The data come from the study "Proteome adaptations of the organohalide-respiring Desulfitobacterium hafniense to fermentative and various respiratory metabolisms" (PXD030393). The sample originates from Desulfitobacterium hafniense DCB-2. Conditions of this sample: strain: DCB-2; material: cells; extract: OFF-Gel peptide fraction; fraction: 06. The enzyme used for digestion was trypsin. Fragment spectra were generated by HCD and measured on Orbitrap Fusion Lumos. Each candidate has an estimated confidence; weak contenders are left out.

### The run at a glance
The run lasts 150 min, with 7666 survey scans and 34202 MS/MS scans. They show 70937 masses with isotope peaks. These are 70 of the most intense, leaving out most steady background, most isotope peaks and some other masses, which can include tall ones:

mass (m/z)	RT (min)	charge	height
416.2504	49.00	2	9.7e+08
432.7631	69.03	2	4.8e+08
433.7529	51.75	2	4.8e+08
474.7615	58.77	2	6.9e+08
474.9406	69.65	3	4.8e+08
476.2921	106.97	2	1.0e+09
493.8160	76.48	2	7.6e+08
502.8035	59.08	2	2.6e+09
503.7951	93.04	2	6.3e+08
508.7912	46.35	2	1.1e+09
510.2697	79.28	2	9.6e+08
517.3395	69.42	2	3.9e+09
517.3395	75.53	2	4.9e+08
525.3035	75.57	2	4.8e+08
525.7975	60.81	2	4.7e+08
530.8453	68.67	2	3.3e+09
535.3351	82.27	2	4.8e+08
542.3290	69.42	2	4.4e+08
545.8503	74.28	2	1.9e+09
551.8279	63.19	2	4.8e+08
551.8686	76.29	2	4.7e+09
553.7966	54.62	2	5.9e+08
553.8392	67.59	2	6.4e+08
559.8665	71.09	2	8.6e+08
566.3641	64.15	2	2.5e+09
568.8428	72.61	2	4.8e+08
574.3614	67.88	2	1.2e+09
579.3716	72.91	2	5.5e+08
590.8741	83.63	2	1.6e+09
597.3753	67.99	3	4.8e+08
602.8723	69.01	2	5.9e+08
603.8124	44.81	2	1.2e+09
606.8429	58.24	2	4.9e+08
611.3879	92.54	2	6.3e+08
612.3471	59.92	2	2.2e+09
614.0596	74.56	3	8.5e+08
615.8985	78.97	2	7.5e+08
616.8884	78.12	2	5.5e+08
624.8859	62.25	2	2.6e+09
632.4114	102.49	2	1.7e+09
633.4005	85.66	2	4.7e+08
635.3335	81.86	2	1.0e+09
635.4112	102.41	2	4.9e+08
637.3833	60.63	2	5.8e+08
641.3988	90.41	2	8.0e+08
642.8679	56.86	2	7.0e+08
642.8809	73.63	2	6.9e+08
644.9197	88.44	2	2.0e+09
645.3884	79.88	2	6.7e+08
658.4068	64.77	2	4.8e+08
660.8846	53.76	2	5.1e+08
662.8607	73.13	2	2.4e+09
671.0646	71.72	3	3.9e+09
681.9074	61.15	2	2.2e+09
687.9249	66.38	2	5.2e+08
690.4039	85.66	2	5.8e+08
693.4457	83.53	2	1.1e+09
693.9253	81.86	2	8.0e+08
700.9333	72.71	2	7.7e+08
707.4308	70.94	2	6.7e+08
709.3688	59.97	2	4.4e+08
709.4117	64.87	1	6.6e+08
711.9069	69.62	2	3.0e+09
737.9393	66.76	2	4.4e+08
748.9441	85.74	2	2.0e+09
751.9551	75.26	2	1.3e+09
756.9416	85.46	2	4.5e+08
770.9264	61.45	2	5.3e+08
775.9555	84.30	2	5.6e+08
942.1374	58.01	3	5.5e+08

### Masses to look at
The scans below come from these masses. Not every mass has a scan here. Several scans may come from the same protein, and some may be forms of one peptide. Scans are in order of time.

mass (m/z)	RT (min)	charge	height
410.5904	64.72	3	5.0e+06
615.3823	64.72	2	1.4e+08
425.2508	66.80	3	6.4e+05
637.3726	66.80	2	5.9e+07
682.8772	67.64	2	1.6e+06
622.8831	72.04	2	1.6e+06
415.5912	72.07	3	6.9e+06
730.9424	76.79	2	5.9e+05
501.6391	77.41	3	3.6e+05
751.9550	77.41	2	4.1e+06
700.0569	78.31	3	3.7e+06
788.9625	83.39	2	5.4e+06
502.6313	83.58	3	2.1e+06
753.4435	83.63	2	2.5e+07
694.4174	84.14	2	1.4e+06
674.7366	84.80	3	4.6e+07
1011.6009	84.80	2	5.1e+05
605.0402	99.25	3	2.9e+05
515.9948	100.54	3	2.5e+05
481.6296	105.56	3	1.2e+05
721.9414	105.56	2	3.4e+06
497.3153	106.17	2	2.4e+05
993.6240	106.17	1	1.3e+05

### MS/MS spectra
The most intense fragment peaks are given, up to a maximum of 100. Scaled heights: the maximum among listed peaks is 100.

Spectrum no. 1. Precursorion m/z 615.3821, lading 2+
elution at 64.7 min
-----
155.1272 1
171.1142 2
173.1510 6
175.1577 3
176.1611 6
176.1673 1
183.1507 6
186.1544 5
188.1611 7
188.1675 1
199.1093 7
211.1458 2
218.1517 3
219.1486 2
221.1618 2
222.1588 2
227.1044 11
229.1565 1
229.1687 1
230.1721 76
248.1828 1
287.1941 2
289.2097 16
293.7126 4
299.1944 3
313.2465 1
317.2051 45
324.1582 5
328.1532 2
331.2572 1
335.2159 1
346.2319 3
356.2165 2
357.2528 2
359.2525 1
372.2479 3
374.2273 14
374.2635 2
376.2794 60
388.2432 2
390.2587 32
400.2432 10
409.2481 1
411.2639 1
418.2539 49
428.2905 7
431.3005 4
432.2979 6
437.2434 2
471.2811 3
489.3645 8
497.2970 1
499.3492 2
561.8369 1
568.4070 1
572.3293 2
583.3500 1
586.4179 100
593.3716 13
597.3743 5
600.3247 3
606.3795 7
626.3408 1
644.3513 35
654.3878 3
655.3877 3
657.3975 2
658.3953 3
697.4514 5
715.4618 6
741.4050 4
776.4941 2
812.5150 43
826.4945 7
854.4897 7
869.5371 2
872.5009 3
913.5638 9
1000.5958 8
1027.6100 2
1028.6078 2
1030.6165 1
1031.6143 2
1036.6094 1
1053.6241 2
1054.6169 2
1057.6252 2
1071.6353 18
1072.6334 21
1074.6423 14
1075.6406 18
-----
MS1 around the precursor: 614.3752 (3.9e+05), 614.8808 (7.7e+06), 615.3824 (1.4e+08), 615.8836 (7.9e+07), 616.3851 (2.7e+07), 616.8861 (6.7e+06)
What each peak is:
y1 +K[TMT6plex]: 376.2794
y2 +I: 489.3645
y3 +P: 586.4179
y4 +E: 715.4618
y5 +P: 812.5150
y6 +T: 913.5638
b1 +[TMT6plex]-S: 317.2051
b2 +T: 418.2539
b4 +PE: 644.3513
b5 +P: 741.4050
b6 +I: 854.4897
y1-NH3: 359.2525
y3-H2O: 568.4070
y4-H2O: 697.4514
b2-H2O: 400.2432
b3-H2O: 497.2970
b4-H2O: 626.3408
a1: 289.2097
a2: 390.2587
a6: 826.4945
precursor-H2O^2+: 606.3795
TP-CO internal: 171.1142
PI-CO internal: 183.1507
TP internal: 199.1093
PI internal: 211.1458
PE internal: 227.1044
PEP internal: 324.1582
TPE internal: 328.1532
PEPI internal: 437.2434
tag ion: 230.1721
Proposed sequence: [TMT6plex]-STPEPIK[TMT6plex]
ID confidence: 99%

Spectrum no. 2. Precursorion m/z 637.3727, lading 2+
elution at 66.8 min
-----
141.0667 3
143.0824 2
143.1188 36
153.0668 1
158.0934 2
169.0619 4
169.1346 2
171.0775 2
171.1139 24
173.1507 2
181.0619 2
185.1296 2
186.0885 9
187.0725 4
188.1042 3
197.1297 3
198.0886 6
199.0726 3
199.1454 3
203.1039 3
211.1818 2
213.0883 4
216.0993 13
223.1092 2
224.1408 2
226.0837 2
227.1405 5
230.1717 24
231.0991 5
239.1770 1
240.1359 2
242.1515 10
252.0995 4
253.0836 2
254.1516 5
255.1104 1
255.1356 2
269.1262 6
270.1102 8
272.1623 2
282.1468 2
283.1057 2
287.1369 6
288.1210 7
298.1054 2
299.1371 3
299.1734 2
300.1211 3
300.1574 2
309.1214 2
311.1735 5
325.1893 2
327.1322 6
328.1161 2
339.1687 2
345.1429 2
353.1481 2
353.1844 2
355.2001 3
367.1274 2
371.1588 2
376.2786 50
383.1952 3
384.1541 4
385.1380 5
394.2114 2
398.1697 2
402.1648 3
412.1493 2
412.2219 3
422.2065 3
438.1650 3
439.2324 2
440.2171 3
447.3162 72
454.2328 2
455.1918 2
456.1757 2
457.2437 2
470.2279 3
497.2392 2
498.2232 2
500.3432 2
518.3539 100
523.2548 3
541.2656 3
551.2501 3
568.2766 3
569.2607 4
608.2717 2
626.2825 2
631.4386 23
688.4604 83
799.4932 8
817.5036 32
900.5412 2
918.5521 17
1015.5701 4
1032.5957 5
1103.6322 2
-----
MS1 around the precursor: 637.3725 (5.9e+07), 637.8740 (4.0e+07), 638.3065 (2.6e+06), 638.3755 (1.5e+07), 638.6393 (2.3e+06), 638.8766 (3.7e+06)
What each peak is:
y1 +K[TMT6plex]: 376.2786
y2 +A: 447.3162
y3 +A: 518.3539
y4 +L: 631.4386
y5 +G: 688.4604
y6 +E: 817.5036
y7 +T: 918.5521
y8 +N: 1032.5957
y9 +A: 1103.6322
b2 +GL: 171.1139
b3 +A: 242.1515
b5 +NT: 457.2437
y3-H2O: 500.3432
y6-H2O: 799.4932
y7-H2O: 900.5412
y8-NH3: 1015.5701
b3-H2O: 224.1408
b4-NH3: 339.1687
b5-H2O: 439.2324
b5-NH3: 440.2171
b6-H2O: 568.2766
b6-NH3: 569.2607
b7-NH3: 626.2825
a2: 143.1188
AA internal: 143.0824
AN-CO internal: 158.0934
EG-H2O internal: 169.0619
LA internal: 185.1296
AN internal: 186.0885
EG internal: 187.0725
NT-CO internal: 188.1042
NT-H2O internal: 198.0886
TE-CO internal: 203.1039
TE-H2O internal: 213.0883
NT internal: 216.0993
TE internal: 231.0991
ANT-H2O internal: 269.1262
TEG-H2O internal: 270.1102
EGL-H2O internal: 282.1468
ANT internal: 287.1369
TEG internal: 288.1210
LAN internal: 299.1734
EGL internal: 300.1574
NTE-H2O internal: 327.1322
NTE internal: 345.1429
NTEG internal: 402.1648
tag ion: 230.1717
Proposed sequence: GLANTEGLAAK[TMT6plex]
ID confidence: 99%

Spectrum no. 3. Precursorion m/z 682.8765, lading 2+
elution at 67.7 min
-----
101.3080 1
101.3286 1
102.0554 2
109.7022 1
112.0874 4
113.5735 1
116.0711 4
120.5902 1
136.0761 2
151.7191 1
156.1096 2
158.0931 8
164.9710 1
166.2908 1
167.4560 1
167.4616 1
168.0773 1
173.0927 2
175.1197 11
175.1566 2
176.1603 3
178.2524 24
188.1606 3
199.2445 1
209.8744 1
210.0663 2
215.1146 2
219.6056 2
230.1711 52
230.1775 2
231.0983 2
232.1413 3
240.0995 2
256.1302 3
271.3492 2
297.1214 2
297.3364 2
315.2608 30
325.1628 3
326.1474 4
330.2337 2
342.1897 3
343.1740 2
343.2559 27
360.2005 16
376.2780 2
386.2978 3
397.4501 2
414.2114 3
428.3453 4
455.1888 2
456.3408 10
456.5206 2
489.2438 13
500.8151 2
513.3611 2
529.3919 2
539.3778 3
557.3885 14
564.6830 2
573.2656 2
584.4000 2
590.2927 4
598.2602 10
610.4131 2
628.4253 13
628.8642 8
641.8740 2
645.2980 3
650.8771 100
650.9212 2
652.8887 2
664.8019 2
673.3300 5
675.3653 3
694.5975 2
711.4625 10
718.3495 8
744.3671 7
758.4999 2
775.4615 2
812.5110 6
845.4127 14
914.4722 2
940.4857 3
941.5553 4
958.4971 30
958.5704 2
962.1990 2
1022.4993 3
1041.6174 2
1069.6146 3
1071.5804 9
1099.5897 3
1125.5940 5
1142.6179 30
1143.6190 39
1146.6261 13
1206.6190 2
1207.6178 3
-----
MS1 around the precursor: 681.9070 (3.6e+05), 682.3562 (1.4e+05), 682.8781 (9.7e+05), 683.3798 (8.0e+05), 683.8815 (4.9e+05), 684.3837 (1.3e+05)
What each peak is:
y1 +R: 175.1197
y2 +G: 232.1413
y3 +Q: 360.2005
y4 +E: 489.2438
y5 +T: 590.2927
y9: 1022.4993
b1 +[TMT6plex]-I: 343.2559
b2 +L: 456.3408
b3 +T: 557.3885
b4 +A: 628.4253
b5 +M[Oxidation]: 775.4615
y1-NH3: 158.0931
y2-NH3: 215.1146
y3-H2O: 342.1897
y3-NH3: 343.1740
y5-NH3: 573.2656
y6-CH4SO: 673.3300
y7-CH4SO: 744.3671
y8-CH4SO: 845.4127
y9-CH4SO: 958.4971
b3-H2O: 539.3778
b4-H2O: 610.4131
b5-CH4SO: 711.4625
b6-CH4SO: 812.5110
b7-CH4SO: 941.5553
b8-CH4SO: 1069.6146
a1: 315.2608
a2: 428.3453
a3: 529.3919
precursor-CH4SO^2+: 650.8771
immonium E: 102.0554
immonium R-NH3: 112.0874
tag ion: 230.1711
Proposed sequence: [TMT6plex]-ILTAM[Oxidation]TEQGR
ID confidence: 99%

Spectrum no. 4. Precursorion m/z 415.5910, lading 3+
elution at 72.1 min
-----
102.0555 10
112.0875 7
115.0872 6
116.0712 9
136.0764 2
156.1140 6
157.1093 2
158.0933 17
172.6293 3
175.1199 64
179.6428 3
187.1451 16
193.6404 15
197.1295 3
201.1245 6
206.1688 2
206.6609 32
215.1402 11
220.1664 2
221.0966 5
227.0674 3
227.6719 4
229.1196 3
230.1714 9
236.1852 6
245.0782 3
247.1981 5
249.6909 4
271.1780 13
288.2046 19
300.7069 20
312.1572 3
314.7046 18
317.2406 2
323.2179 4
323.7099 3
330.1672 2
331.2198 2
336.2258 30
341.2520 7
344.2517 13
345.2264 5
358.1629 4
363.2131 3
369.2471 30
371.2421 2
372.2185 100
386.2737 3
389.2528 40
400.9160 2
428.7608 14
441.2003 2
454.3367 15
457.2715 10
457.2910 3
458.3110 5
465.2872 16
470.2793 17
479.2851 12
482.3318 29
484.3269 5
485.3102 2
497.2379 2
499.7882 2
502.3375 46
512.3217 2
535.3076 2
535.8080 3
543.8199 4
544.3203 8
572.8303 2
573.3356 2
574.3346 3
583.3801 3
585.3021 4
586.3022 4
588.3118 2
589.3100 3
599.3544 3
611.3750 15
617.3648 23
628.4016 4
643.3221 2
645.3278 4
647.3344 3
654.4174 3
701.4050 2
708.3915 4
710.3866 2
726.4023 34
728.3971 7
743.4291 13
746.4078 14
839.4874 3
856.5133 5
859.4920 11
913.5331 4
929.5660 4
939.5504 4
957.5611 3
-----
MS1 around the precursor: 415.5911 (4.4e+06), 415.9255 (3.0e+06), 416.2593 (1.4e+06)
What each peak is:
y1 +R: 175.1199
y2 +L: 288.2046
y3 +T: 389.2528
y4 +L: 502.3375
y5 +D: 617.3648
y6 +E: 746.4078
y7 +I: 859.4920
b1 +[TMT6plex]-R: 386.2737
b1^2+: 193.6404
b3 +IE: 628.4016
b3^2+: 314.7046
b4 +D: 743.4291
b4^2+: 372.2185
b5 +L: 856.5133
b5^2+: 428.7608
b6 +T: 957.5611
b6^2+: 479.2851
y1-H2O: 157.1093
y1-NH3: 158.0933
y2-NH3: 271.1780
y3-H2O: 371.2421
y4-H2O: 484.3269
y4-NH3: 485.3102
y5-H2O: 599.3544
y6-H2O: 728.3971
b2-NH3: 482.3318
b3-NH3: 611.3750
b4-NH3: 726.4023
b4-H2O^2+: 363.2131
b5-NH3: 839.4874
b6-H2O: 939.5504
b6-H2O^2+: 470.2793
a6: 929.5660
LT-CO internal: 187.1451
LT-H2O internal: 197.1295
DL-CO internal: 201.1245
LT internal: 215.1402
ED-H2O internal: 227.0674
DL internal: 229.1196
ED internal: 245.0782
DLT-H2O internal: 312.1572
DLT internal: 330.1672
IED internal: 358.1629
immonium E: 102.0555
immonium R-NH3: 112.0875
tag ion: 230.1714
Proposed sequence: [TMT6plex]-RIEDLTLR
ID confidence: 99%

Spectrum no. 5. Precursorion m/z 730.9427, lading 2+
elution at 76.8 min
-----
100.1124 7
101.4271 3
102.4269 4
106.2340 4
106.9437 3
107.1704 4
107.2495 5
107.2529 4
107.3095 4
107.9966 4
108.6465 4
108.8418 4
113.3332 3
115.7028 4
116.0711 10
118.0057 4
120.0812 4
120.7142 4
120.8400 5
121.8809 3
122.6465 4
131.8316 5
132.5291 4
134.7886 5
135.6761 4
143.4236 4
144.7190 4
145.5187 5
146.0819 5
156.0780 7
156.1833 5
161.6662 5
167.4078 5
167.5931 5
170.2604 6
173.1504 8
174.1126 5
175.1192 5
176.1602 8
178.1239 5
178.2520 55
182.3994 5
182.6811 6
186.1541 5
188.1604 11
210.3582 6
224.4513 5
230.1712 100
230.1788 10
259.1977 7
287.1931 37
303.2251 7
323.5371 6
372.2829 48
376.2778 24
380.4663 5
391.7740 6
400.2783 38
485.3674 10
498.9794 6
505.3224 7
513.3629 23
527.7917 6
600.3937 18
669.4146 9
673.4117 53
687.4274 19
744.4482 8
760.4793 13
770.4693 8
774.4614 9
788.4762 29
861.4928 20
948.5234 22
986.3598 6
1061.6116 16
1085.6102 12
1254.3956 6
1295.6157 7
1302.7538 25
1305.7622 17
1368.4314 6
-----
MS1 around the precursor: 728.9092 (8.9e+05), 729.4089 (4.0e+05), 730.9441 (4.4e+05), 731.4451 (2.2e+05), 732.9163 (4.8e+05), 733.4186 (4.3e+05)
What each peak is:
y1 +K[TMT6plex]: 376.2778
y2 +E: 505.3224
y4 +PA: 673.4117
y5 +T: 774.4614
y6 +S: 861.4928
y7 +S: 948.5234
y8 +L: 1061.6116
b1 +[TMT6plex]-G: 287.1931
b2 +I: 400.2783
b3 +L: 513.3629
b4 +S: 600.3937
b5 +S: 687.4274
b6 +T: 788.4762
b9 +PAE: 1085.6102
b5-H2O: 669.4146
b6-H2O: 770.4693
a1: 259.1977
a2: 372.2829
a3: 485.3674
a6: 760.4793
tag ion: 230.1712
Proposed sequence: [TMT6plex]-GILSSTPAEK[TMT6plex]
ID confidence: 99%

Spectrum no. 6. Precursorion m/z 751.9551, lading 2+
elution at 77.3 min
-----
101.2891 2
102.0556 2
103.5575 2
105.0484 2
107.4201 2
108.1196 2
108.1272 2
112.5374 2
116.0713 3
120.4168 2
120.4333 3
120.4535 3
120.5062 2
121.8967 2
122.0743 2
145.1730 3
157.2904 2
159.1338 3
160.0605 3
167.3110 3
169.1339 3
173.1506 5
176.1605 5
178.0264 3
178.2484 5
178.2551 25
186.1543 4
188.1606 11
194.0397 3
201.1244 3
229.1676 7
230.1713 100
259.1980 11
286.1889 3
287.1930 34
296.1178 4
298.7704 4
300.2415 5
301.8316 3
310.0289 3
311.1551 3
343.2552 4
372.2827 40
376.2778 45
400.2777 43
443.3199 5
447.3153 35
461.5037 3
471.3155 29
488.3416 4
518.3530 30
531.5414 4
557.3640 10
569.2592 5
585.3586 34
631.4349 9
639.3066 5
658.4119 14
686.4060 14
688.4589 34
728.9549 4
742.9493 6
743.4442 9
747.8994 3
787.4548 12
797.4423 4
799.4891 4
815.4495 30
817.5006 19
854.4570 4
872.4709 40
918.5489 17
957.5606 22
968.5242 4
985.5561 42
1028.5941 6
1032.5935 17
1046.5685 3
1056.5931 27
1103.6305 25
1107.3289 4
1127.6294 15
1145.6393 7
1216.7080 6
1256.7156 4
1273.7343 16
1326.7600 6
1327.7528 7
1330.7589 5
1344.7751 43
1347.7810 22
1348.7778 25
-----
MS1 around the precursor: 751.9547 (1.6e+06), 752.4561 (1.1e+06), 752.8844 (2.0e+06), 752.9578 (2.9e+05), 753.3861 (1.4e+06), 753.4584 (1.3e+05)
Against scan 2, this peptide measures about 229.16 Da heavier. Recurring here: scan 2's y2, y3, y4, y5, y6, y7, y8 and y9. Moved by the same mass: scan 2's b2 to 400.2777, b3 to 471.3155, b5 to 686.4060.
What each peak is:
y1 +K[TMT6plex]: 376.2778
y2 +A: 447.3153
y3 +A: 518.3530
y4 +L: 631.4349
y5 +G: 688.4589
y6 +E: 817.5006
y7 +T: 918.5489
y8 +N: 1032.5935
y9 +A: 1103.6305
y10 +L: 1216.7080
b1 +[TMT6plex]-G: 287.1930
b2 +L: 400.2777
b3 +A: 471.3155
b4 +N: 585.3586
b5 +T: 686.4060
b6 +E: 815.4495
b7 +G: 872.4709
b8 +L: 985.5561
b9 +A: 1056.5931
b10 +A: 1127.6294
y6-H2O: 799.4891
b6-H2O: 797.4423
b7-H2O: 854.4570
b8-NH3: 968.5242
a1: 259.1980
a2: 372.2827
a3: 443.3199
a4: 557.3640
a5: 658.4119
a6: 787.4548
a8: 957.5606
a9: 1028.5941
precursor-H2O^2+: 742.9493
precursor-NH3^2+: 743.4442
immonium E: 102.0556
tag ion: 230.1713
Proposed sequence: [TMT6plex]-GLANTEGLAAK[TMT6plex]
ID confidence: 99%

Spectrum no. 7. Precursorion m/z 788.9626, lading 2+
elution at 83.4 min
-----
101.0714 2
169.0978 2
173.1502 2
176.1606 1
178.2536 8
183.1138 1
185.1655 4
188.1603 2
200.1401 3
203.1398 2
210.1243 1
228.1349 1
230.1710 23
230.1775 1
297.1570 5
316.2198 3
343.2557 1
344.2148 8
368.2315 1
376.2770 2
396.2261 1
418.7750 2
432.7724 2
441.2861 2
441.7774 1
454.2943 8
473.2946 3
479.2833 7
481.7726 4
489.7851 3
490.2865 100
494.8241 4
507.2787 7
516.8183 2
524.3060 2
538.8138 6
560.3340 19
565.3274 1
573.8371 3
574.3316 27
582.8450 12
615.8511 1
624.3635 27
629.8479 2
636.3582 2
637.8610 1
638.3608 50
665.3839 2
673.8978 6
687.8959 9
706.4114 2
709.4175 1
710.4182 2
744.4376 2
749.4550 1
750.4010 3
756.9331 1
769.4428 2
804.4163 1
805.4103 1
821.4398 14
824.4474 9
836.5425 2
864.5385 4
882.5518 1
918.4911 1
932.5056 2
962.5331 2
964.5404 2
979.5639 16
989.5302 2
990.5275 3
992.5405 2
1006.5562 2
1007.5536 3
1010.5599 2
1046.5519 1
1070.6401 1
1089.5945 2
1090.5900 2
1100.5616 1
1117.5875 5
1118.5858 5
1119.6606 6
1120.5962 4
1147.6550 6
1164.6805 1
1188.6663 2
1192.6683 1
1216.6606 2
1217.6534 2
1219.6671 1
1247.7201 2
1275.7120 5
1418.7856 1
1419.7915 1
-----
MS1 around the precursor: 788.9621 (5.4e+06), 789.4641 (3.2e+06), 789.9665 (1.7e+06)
What each peak is:
y2 +LA: 203.1398
y8: 1070.6401
b1 +[TMT6plex]-N: 344.2148
b2 +Y: 507.2787
b3 +K[TMT6plex]: 864.5385
b4 +D: 979.5639
b5^2+ +P: 538.8138
b6 +A: 1147.6550
b6^2+: 574.3316
b7 +Q: 1275.7120
b7^2+: 638.3608
b8^2+ +V: 687.8959
b9^2+ +L: 744.4376
b4-NH3: 962.5331
b6-H2O^2+: 565.3274
b7-NH3^2+: 629.8479
a1: 316.2198
a2: 479.2833
a3: 836.5425
a6: 1119.6606
a7: 1247.7201
PAQ internal: 297.1570
PAQV internal: 396.2261
YK[TMT6plex]D internal: 636.3582
immonium Q: 101.0714
tag ion: 230.1710
Proposed sequence: [TMT6plex]-NYK[TMT6plex]DPAQVLA
ID confidence: 99%

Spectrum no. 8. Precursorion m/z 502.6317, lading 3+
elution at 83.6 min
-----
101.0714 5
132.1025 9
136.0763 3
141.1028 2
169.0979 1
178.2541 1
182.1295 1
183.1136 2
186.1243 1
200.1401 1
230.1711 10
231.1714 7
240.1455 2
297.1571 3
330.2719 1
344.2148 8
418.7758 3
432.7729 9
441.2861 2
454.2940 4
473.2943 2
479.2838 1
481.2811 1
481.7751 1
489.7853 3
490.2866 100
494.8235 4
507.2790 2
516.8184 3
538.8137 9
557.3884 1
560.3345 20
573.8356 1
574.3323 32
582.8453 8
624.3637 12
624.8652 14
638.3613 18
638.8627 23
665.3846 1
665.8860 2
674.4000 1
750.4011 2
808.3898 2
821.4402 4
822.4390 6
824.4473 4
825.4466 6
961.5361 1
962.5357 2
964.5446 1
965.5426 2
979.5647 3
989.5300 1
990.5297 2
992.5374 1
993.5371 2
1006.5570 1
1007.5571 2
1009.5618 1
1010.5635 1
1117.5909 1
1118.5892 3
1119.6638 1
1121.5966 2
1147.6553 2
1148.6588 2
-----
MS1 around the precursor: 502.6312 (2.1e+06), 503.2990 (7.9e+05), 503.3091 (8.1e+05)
Relative to scan 7, this peptide measures about 71.04 Da lighter. Shared peaks include that scan's b1, b2, b4, b5^2+, b6, b6^2+ and b7^2+. Shifted by that mass: that scan's y2 to 132.1025 (y1 here).
What each peak is:
y1 +L: 132.1025
y2 +V: 231.1714
b1 +[TMT6plex]-N: 344.2148
b2 +Y: 507.2790
b3^2+ +K[TMT6plex]: 432.7729
b4 +D: 979.5647
b4^2+: 490.2866
b5^2+ +P: 538.8137
b6 +A: 1147.6553
b6^2+: 574.3323
b7^2+ +Q: 638.3613
b4-NH3: 962.5357
b4-H2O^2+: 481.2811
b4-NH3^2+: 481.7751
a2: 479.2838
a6: 1119.6638
PA-CO internal: 141.1028
PA internal: 169.0979
PAQ internal: 297.1571
K[TMT6plex]D internal: 473.2943
immonium Q: 101.0714
immonium Y: 136.0763
tag ion: 230.1711
b7^2+ 13C: 638.8627
b6 13C: 1148.6588
Proposed sequence: [TMT6plex]-NYK[TMT6plex]DPAQVL
ID confidence: 99%

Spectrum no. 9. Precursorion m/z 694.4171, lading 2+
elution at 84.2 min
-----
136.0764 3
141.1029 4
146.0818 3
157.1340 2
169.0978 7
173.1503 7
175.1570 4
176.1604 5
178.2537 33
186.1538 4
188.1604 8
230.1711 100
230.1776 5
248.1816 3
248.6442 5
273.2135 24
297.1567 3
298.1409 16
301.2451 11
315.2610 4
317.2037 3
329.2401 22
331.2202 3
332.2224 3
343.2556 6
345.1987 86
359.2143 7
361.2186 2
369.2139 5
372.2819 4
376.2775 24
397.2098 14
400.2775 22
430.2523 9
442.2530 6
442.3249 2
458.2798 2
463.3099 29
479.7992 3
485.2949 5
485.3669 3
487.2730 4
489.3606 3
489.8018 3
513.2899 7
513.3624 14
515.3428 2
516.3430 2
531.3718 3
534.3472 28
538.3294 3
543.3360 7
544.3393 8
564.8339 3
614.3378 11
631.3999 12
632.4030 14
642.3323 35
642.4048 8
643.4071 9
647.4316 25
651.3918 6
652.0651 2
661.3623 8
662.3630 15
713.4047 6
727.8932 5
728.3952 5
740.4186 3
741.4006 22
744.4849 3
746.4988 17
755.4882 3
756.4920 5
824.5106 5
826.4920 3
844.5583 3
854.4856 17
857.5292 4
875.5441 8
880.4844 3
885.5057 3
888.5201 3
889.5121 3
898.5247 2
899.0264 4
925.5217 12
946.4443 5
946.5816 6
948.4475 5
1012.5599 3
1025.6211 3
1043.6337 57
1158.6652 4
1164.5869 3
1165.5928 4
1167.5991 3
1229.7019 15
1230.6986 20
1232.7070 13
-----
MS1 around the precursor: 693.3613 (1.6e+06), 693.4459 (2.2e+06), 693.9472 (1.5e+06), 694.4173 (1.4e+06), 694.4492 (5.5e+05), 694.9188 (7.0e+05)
What each peak is:
y1 +K[TMT6plex]: 376.2775
y2 +S: 463.3099
y3 +A: 534.3472
y4 +L: 647.4316
y5 +V: 746.4988
y6 +Q[Deamidated]: 875.5441
y7 +A: 946.5816
y8 +P: 1043.6337
b1 +[TMT6plex]-D: 345.1987
b2 +P: 442.2530
b3 +A: 513.2899
b4 +Q[Deamidated]: 642.3323
b5 +V: 741.4006
b6 +L: 854.4856
b7 +A: 925.5217
b8 +S: 1012.5599
y6-H2O: 857.5292
y8-H2O: 1025.6211
a1: 317.2037
a3: 485.2949
a4: 614.3378
a5: 713.4047
a6: 826.4920
PAQ[Deamidated] internal: 298.1409
PAQ[Deamidated]V internal: 397.2098
tag ion: 230.1711
Proposed sequence: [TMT6plex]-DPAQ[Deamidated]VLASK[TMT6plex]
ID confidence: 99%

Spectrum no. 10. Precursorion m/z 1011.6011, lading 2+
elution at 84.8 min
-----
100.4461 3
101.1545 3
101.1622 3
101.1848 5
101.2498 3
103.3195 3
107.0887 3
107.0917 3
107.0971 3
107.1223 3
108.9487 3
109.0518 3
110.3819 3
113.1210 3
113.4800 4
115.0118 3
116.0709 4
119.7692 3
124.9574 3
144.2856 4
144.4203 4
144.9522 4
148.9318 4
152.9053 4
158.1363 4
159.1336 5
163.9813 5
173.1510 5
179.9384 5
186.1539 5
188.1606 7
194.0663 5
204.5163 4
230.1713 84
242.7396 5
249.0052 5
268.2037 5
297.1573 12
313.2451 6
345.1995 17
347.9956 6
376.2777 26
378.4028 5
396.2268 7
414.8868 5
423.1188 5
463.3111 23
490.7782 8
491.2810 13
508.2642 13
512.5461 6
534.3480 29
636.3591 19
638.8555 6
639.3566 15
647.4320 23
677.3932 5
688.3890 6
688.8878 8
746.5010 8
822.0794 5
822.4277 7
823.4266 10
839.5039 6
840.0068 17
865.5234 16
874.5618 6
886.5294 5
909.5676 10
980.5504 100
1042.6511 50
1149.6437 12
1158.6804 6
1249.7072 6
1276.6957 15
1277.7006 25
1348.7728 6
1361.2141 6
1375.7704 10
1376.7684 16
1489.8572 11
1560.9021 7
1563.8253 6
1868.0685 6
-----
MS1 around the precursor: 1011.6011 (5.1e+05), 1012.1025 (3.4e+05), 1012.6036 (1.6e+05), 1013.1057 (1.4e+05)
Against scan 9, this peptide measures about 634.37 Da heavier. The peaks in common include that scan's y1, y2, y3, y4 and y5. Shifted by that mass: scan 9's b4 to 1276.6957 (b7 here), b5 to 1375.7704 (b8 here).
What each peak is:
y1 +K[TMT6plex]: 376.2777
y2 +S: 463.3111
y3 +A: 534.3480
y4 +L: 647.4320
y5 +V: 746.5010
y6 +Q: 874.5618
y8 +PA: 1042.6511
y11^2+ +YK[TMT6plex]D: 839.5039
b1 +[TMT6plex]-N[Deamidated]: 345.1995
b2 +Y: 508.2642
b3 +K[TMT6plex]: 865.5234
b4 +D: 980.5504
b7 +PAQ: 1276.6957
b7^2+: 638.8555
b8 +V: 1375.7704
b8^2+: 688.3890
PAQ internal: 297.1573
PAQV internal: 396.2268
YK[TMT6plex]D internal: 636.3591
tag ion: 230.1713
b8^2+ 13C: 688.8878
b8 13C: 1376.7684
Proposed sequence: [TMT6plex]-N[Deamidated]YK[TMT6plex]DPAQVLASK[TMT6plex]
ID confidence: 99%

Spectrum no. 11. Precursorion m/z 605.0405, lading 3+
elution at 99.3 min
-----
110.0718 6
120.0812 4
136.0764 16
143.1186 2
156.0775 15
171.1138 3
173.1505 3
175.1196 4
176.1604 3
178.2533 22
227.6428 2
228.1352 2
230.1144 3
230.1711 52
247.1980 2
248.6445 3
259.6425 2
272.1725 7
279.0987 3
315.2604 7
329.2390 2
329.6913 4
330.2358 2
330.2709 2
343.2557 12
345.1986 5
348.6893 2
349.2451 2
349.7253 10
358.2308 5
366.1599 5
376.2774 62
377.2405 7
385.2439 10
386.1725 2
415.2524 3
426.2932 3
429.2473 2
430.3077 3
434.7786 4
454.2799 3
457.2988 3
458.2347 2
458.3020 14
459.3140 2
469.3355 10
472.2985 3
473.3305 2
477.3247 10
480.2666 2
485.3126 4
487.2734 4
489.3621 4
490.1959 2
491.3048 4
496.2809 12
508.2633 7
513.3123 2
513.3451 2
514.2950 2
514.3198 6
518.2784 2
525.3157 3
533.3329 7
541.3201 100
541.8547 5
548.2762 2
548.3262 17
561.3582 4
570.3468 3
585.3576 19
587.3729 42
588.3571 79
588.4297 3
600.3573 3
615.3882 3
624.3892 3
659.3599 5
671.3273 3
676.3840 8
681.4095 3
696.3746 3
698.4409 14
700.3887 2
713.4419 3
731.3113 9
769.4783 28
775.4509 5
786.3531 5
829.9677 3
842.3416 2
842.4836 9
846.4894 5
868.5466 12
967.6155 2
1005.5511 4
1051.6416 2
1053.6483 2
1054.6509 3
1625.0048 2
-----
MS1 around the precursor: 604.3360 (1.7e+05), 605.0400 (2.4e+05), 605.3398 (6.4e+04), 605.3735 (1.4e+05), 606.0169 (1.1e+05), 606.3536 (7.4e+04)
What each peak is:
y1 +K[TMT6plex]: 376.2774
y2 +D: 491.3048
y3 +G: 548.3262
y4 +Q: 676.3840
y5 +V: 775.4509
y6 +A: 846.4894
b2 +[TMT6plex]-NA: 415.2524
b3 +V: 514.3198
b4 +A: 585.3576
b5 +I: 698.4409
b6 +A: 769.4783
b7 +V: 868.5466
b8 +V: 967.6155
y4-NH3: 659.3599
y4-H2O^2+: 329.6913
b5-NH3: 681.4095
tag ion: 230.1711
Proposed sequence: [TMT6plex]-NAVAIAVVAVQGDK[TMT6plex]
ID confidence: 99%

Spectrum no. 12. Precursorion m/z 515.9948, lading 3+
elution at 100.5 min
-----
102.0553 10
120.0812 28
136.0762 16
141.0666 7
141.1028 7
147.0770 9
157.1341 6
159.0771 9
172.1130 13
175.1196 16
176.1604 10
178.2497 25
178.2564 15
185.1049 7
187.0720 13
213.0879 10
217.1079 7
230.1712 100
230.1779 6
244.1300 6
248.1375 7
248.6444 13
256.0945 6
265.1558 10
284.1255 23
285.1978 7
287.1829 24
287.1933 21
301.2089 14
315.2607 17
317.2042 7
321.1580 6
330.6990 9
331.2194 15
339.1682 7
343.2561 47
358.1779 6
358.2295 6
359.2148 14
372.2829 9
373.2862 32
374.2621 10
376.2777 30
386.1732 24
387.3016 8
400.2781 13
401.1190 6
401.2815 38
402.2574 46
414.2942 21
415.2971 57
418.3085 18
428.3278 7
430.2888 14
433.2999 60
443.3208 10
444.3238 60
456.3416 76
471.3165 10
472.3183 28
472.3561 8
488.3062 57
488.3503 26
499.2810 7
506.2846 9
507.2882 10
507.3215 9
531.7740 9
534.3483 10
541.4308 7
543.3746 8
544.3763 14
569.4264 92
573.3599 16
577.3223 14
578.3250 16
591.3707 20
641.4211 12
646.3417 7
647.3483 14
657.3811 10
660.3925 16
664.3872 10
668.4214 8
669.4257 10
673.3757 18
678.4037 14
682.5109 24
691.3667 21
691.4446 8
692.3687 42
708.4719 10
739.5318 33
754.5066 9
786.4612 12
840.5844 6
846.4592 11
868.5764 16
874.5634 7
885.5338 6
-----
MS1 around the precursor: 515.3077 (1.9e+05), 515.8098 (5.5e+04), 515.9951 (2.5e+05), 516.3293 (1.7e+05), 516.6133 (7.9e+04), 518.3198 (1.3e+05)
What each peak is:
y1 +K[TMT6plex]: 376.2777
y2 +G: 433.2999
y3 +T: 534.3483
y4 +G: 591.3707
y5 +S: 678.4037
b1 +[TMT6plex]-I: 343.2561
b2 +L: 456.3416
b3 +L: 569.4264
b4 +I: 682.5109
b5 +G: 739.5318
b6 +E: 868.5764
y4-H2O: 573.3599
y4-H2O^2+: 287.1829
y5-H2O: 660.3925
y5-H2O^2+: 330.6990
y7-H2O: 846.4592
a1: 315.2607
a3: 541.4308
a6: 840.5844
immonium E: 102.0553
tag ion: 230.1712
Proposed sequence: [TMT6plex]-ILLIGESGTGK[TMT6plex]
ID confidence: 45%
Competing matches: [TMT6plex]-ILILGESGTGK[TMT6plex] (45%); [TMT6plex]-ILLLGESGTGK[TMT6plex] (5%); [TMT6plex]-LLLLGESGTGK[TMT6plex] (5%)

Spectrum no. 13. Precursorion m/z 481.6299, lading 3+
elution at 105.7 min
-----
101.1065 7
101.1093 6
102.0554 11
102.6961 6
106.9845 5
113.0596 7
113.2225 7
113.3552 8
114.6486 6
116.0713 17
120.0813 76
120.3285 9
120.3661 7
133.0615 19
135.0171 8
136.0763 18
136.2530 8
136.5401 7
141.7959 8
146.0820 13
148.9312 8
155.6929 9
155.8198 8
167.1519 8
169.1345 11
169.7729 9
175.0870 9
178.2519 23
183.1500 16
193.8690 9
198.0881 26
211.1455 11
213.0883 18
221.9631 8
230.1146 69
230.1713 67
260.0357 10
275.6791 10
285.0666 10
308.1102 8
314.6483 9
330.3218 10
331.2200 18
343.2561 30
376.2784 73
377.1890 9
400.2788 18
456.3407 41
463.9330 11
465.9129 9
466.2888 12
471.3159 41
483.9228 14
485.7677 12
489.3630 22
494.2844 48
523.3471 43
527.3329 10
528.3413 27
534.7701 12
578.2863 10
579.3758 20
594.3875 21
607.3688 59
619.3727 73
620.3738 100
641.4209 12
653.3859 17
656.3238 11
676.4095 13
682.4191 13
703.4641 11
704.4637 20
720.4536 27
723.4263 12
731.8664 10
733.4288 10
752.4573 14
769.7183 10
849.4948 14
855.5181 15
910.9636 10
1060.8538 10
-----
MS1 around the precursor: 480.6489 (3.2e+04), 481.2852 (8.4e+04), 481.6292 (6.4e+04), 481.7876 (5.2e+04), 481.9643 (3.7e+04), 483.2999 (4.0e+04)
What each peak is:
y1 +K[TMT6plex]: 376.2784
y2 +F: 523.3471
y3 +A: 594.3875
y4 +E: 723.4263
b1 +[TMT6plex]-T: 331.2200
b2 +Y: 494.2844
b3 +I: 607.3688
b4 +L: 720.4536
b5 +E: 849.4948
a2: 466.2888
a3: 579.3758
immonium E: 102.0554
immonium F: 120.0813
immonium Y: 136.0763
tag ion: 230.1713
Proposed sequence: [TMT6plex]-TYILEAFK[TMT6plex]
ID confidence: 99%

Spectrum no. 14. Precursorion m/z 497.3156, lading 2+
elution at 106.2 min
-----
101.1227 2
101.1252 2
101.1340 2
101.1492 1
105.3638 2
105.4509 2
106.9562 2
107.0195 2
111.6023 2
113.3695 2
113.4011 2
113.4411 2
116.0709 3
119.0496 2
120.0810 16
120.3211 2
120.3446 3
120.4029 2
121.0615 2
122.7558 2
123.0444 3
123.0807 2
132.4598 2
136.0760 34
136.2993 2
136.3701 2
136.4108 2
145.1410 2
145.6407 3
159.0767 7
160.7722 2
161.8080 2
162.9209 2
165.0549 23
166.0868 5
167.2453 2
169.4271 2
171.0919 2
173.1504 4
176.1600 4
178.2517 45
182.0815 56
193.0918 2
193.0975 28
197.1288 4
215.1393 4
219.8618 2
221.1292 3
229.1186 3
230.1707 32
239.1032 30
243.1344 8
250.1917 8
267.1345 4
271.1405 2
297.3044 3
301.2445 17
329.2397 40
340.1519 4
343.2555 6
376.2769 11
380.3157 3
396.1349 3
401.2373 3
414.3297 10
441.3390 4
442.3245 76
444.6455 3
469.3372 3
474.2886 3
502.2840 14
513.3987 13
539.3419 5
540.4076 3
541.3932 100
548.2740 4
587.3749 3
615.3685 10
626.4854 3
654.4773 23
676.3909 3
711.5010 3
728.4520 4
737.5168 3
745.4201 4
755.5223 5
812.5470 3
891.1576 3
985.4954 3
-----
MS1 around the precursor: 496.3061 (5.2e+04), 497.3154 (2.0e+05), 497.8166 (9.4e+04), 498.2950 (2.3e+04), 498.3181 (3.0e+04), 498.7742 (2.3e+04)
What each peak is:
y1 +Y: 182.0815
y2 +G: 239.1032
y3 +T: 340.1519
b1 +[TMT6plex]-V: 329.2397
b2 +I: 442.3245
b3 +V: 541.3932
b4 +I: 654.4773
b5 +T: 755.5223
b6 +G: 812.5470
b5-H2O: 737.5168
a1: 301.2445
a2: 414.3297
a3: 513.3987
a4: 626.4854
TG internal: 159.0767
IT-H2O internal: 197.1288
IT internal: 215.1393
immonium Y: 136.0760
tag ion: 230.1707
Proposed sequence: [TMT6plex]-VIVITGY
ID confidence: 98%

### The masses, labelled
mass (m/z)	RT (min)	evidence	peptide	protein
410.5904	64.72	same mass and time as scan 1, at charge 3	[TMT6plex]-STPEPIK[TMT6plex]	Uncharacterized protein (B8FRH6)
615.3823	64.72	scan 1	[TMT6plex]-STPEPIK[TMT6plex]	Uncharacterized protein (B8FRH6)
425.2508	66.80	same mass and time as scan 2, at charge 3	GLANTEGLAAK[TMT6plex]	Uncharacterized protein (B8FRH6)
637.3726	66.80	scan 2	GLANTEGLAAK[TMT6plex]	Uncharacterized protein (B8FRH6)
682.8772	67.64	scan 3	[TMT6plex]-ILTAM[Oxidation]TEQGR	Homoserine dehydrogenase (B8FU93)
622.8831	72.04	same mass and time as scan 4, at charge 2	[TMT6plex]-RIEDLTLR	Putative signal transduction protein with CBS and DRTGG domains (B8FTK3)
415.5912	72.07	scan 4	[TMT6plex]-RIEDLTLR	Putative signal transduction protein with CBS and DRTGG domains (B8FTK3)
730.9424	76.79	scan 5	[TMT6plex]-GILSSTPAEK[TMT6plex]	Uncharacterized protein (B8FRH6)
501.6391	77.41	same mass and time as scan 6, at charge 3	[TMT6plex]-GLANTEGLAAK[TMT6plex]	Uncharacterized protein (B8FRH6)
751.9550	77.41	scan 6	[TMT6plex]-GLANTEGLAAK[TMT6plex]	Uncharacterized protein (B8FRH6)
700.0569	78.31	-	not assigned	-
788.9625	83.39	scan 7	[TMT6plex]-NYK[TMT6plex]DPAQVLA	Uncharacterized protein (B8FRH6)
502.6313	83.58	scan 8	[TMT6plex]-NYK[TMT6plex]DPAQVL	Uncharacterized protein (B8FRH6)
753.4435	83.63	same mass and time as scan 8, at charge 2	[TMT6plex]-NYK[TMT6plex]DPAQVL	Uncharacterized protein (B8FRH6)
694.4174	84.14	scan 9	[TMT6plex]-DPAQ[Deamidated]VLASK[TMT6plex]	Uncharacterized protein (B8FRH6)
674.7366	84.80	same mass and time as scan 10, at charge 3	[TMT6plex]-N[Deamidated]YK[TMT6plex]DPAQVLASK[TMT6plex]	Uncharacterized protein (B8FRH6)
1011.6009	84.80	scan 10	[TMT6plex]-N[Deamidated]YK[TMT6plex]DPAQVLASK[TMT6plex]	Uncharacterized protein (B8FRH6)
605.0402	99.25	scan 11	[TMT6plex]-NAVAIAVVAVQGDK[TMT6plex]	Uncharacterized protein (B8FRH6)
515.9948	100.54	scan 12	[TMT6plex]-ILLIGESGTGK[TMT6plex] (I or L uncertain)	Stage 0 sporulation protein A homolog (B8FZI3)
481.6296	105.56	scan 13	[TMT6plex]-TYILEAFK[TMT6plex]	Homoserine dehydrogenase (B8FU93)
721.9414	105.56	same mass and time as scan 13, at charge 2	[TMT6plex]-TYILEAFK[TMT6plex]	Homoserine dehydrogenase (B8FU93)
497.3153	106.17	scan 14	[TMT6plex]-VIVITGY	Stage 0 sporulation protein A homolog (B8FZI3)
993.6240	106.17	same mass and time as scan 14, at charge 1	[TMT6plex]-VIVITGY	Stage 0 sporulation protein A homolog (B8FZI3)

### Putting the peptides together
- Scans 1, 2, 5, 6, 7, 8, 9, 10 and 11: 8 peptides of Uncharacterized protein (Dhaf_3720, B8FRH6). These scans cover residues 31-37, 49-62, 81-103 and 145-154 of its 183 residues.
- Scans 3 and 13: 2 peptides of Homoserine dehydrogenase (Dhaf_2479, B8FU93). These scans cover residues 87-94 and 164-173 of its 431 residues.
- Scans 12 and 14: 2 peptides of Stage 0 sporulation protein A homolog (Dhaf_0198, B8FZI3). These scans cover residues 79-85 and 169-179 of its 461 residues.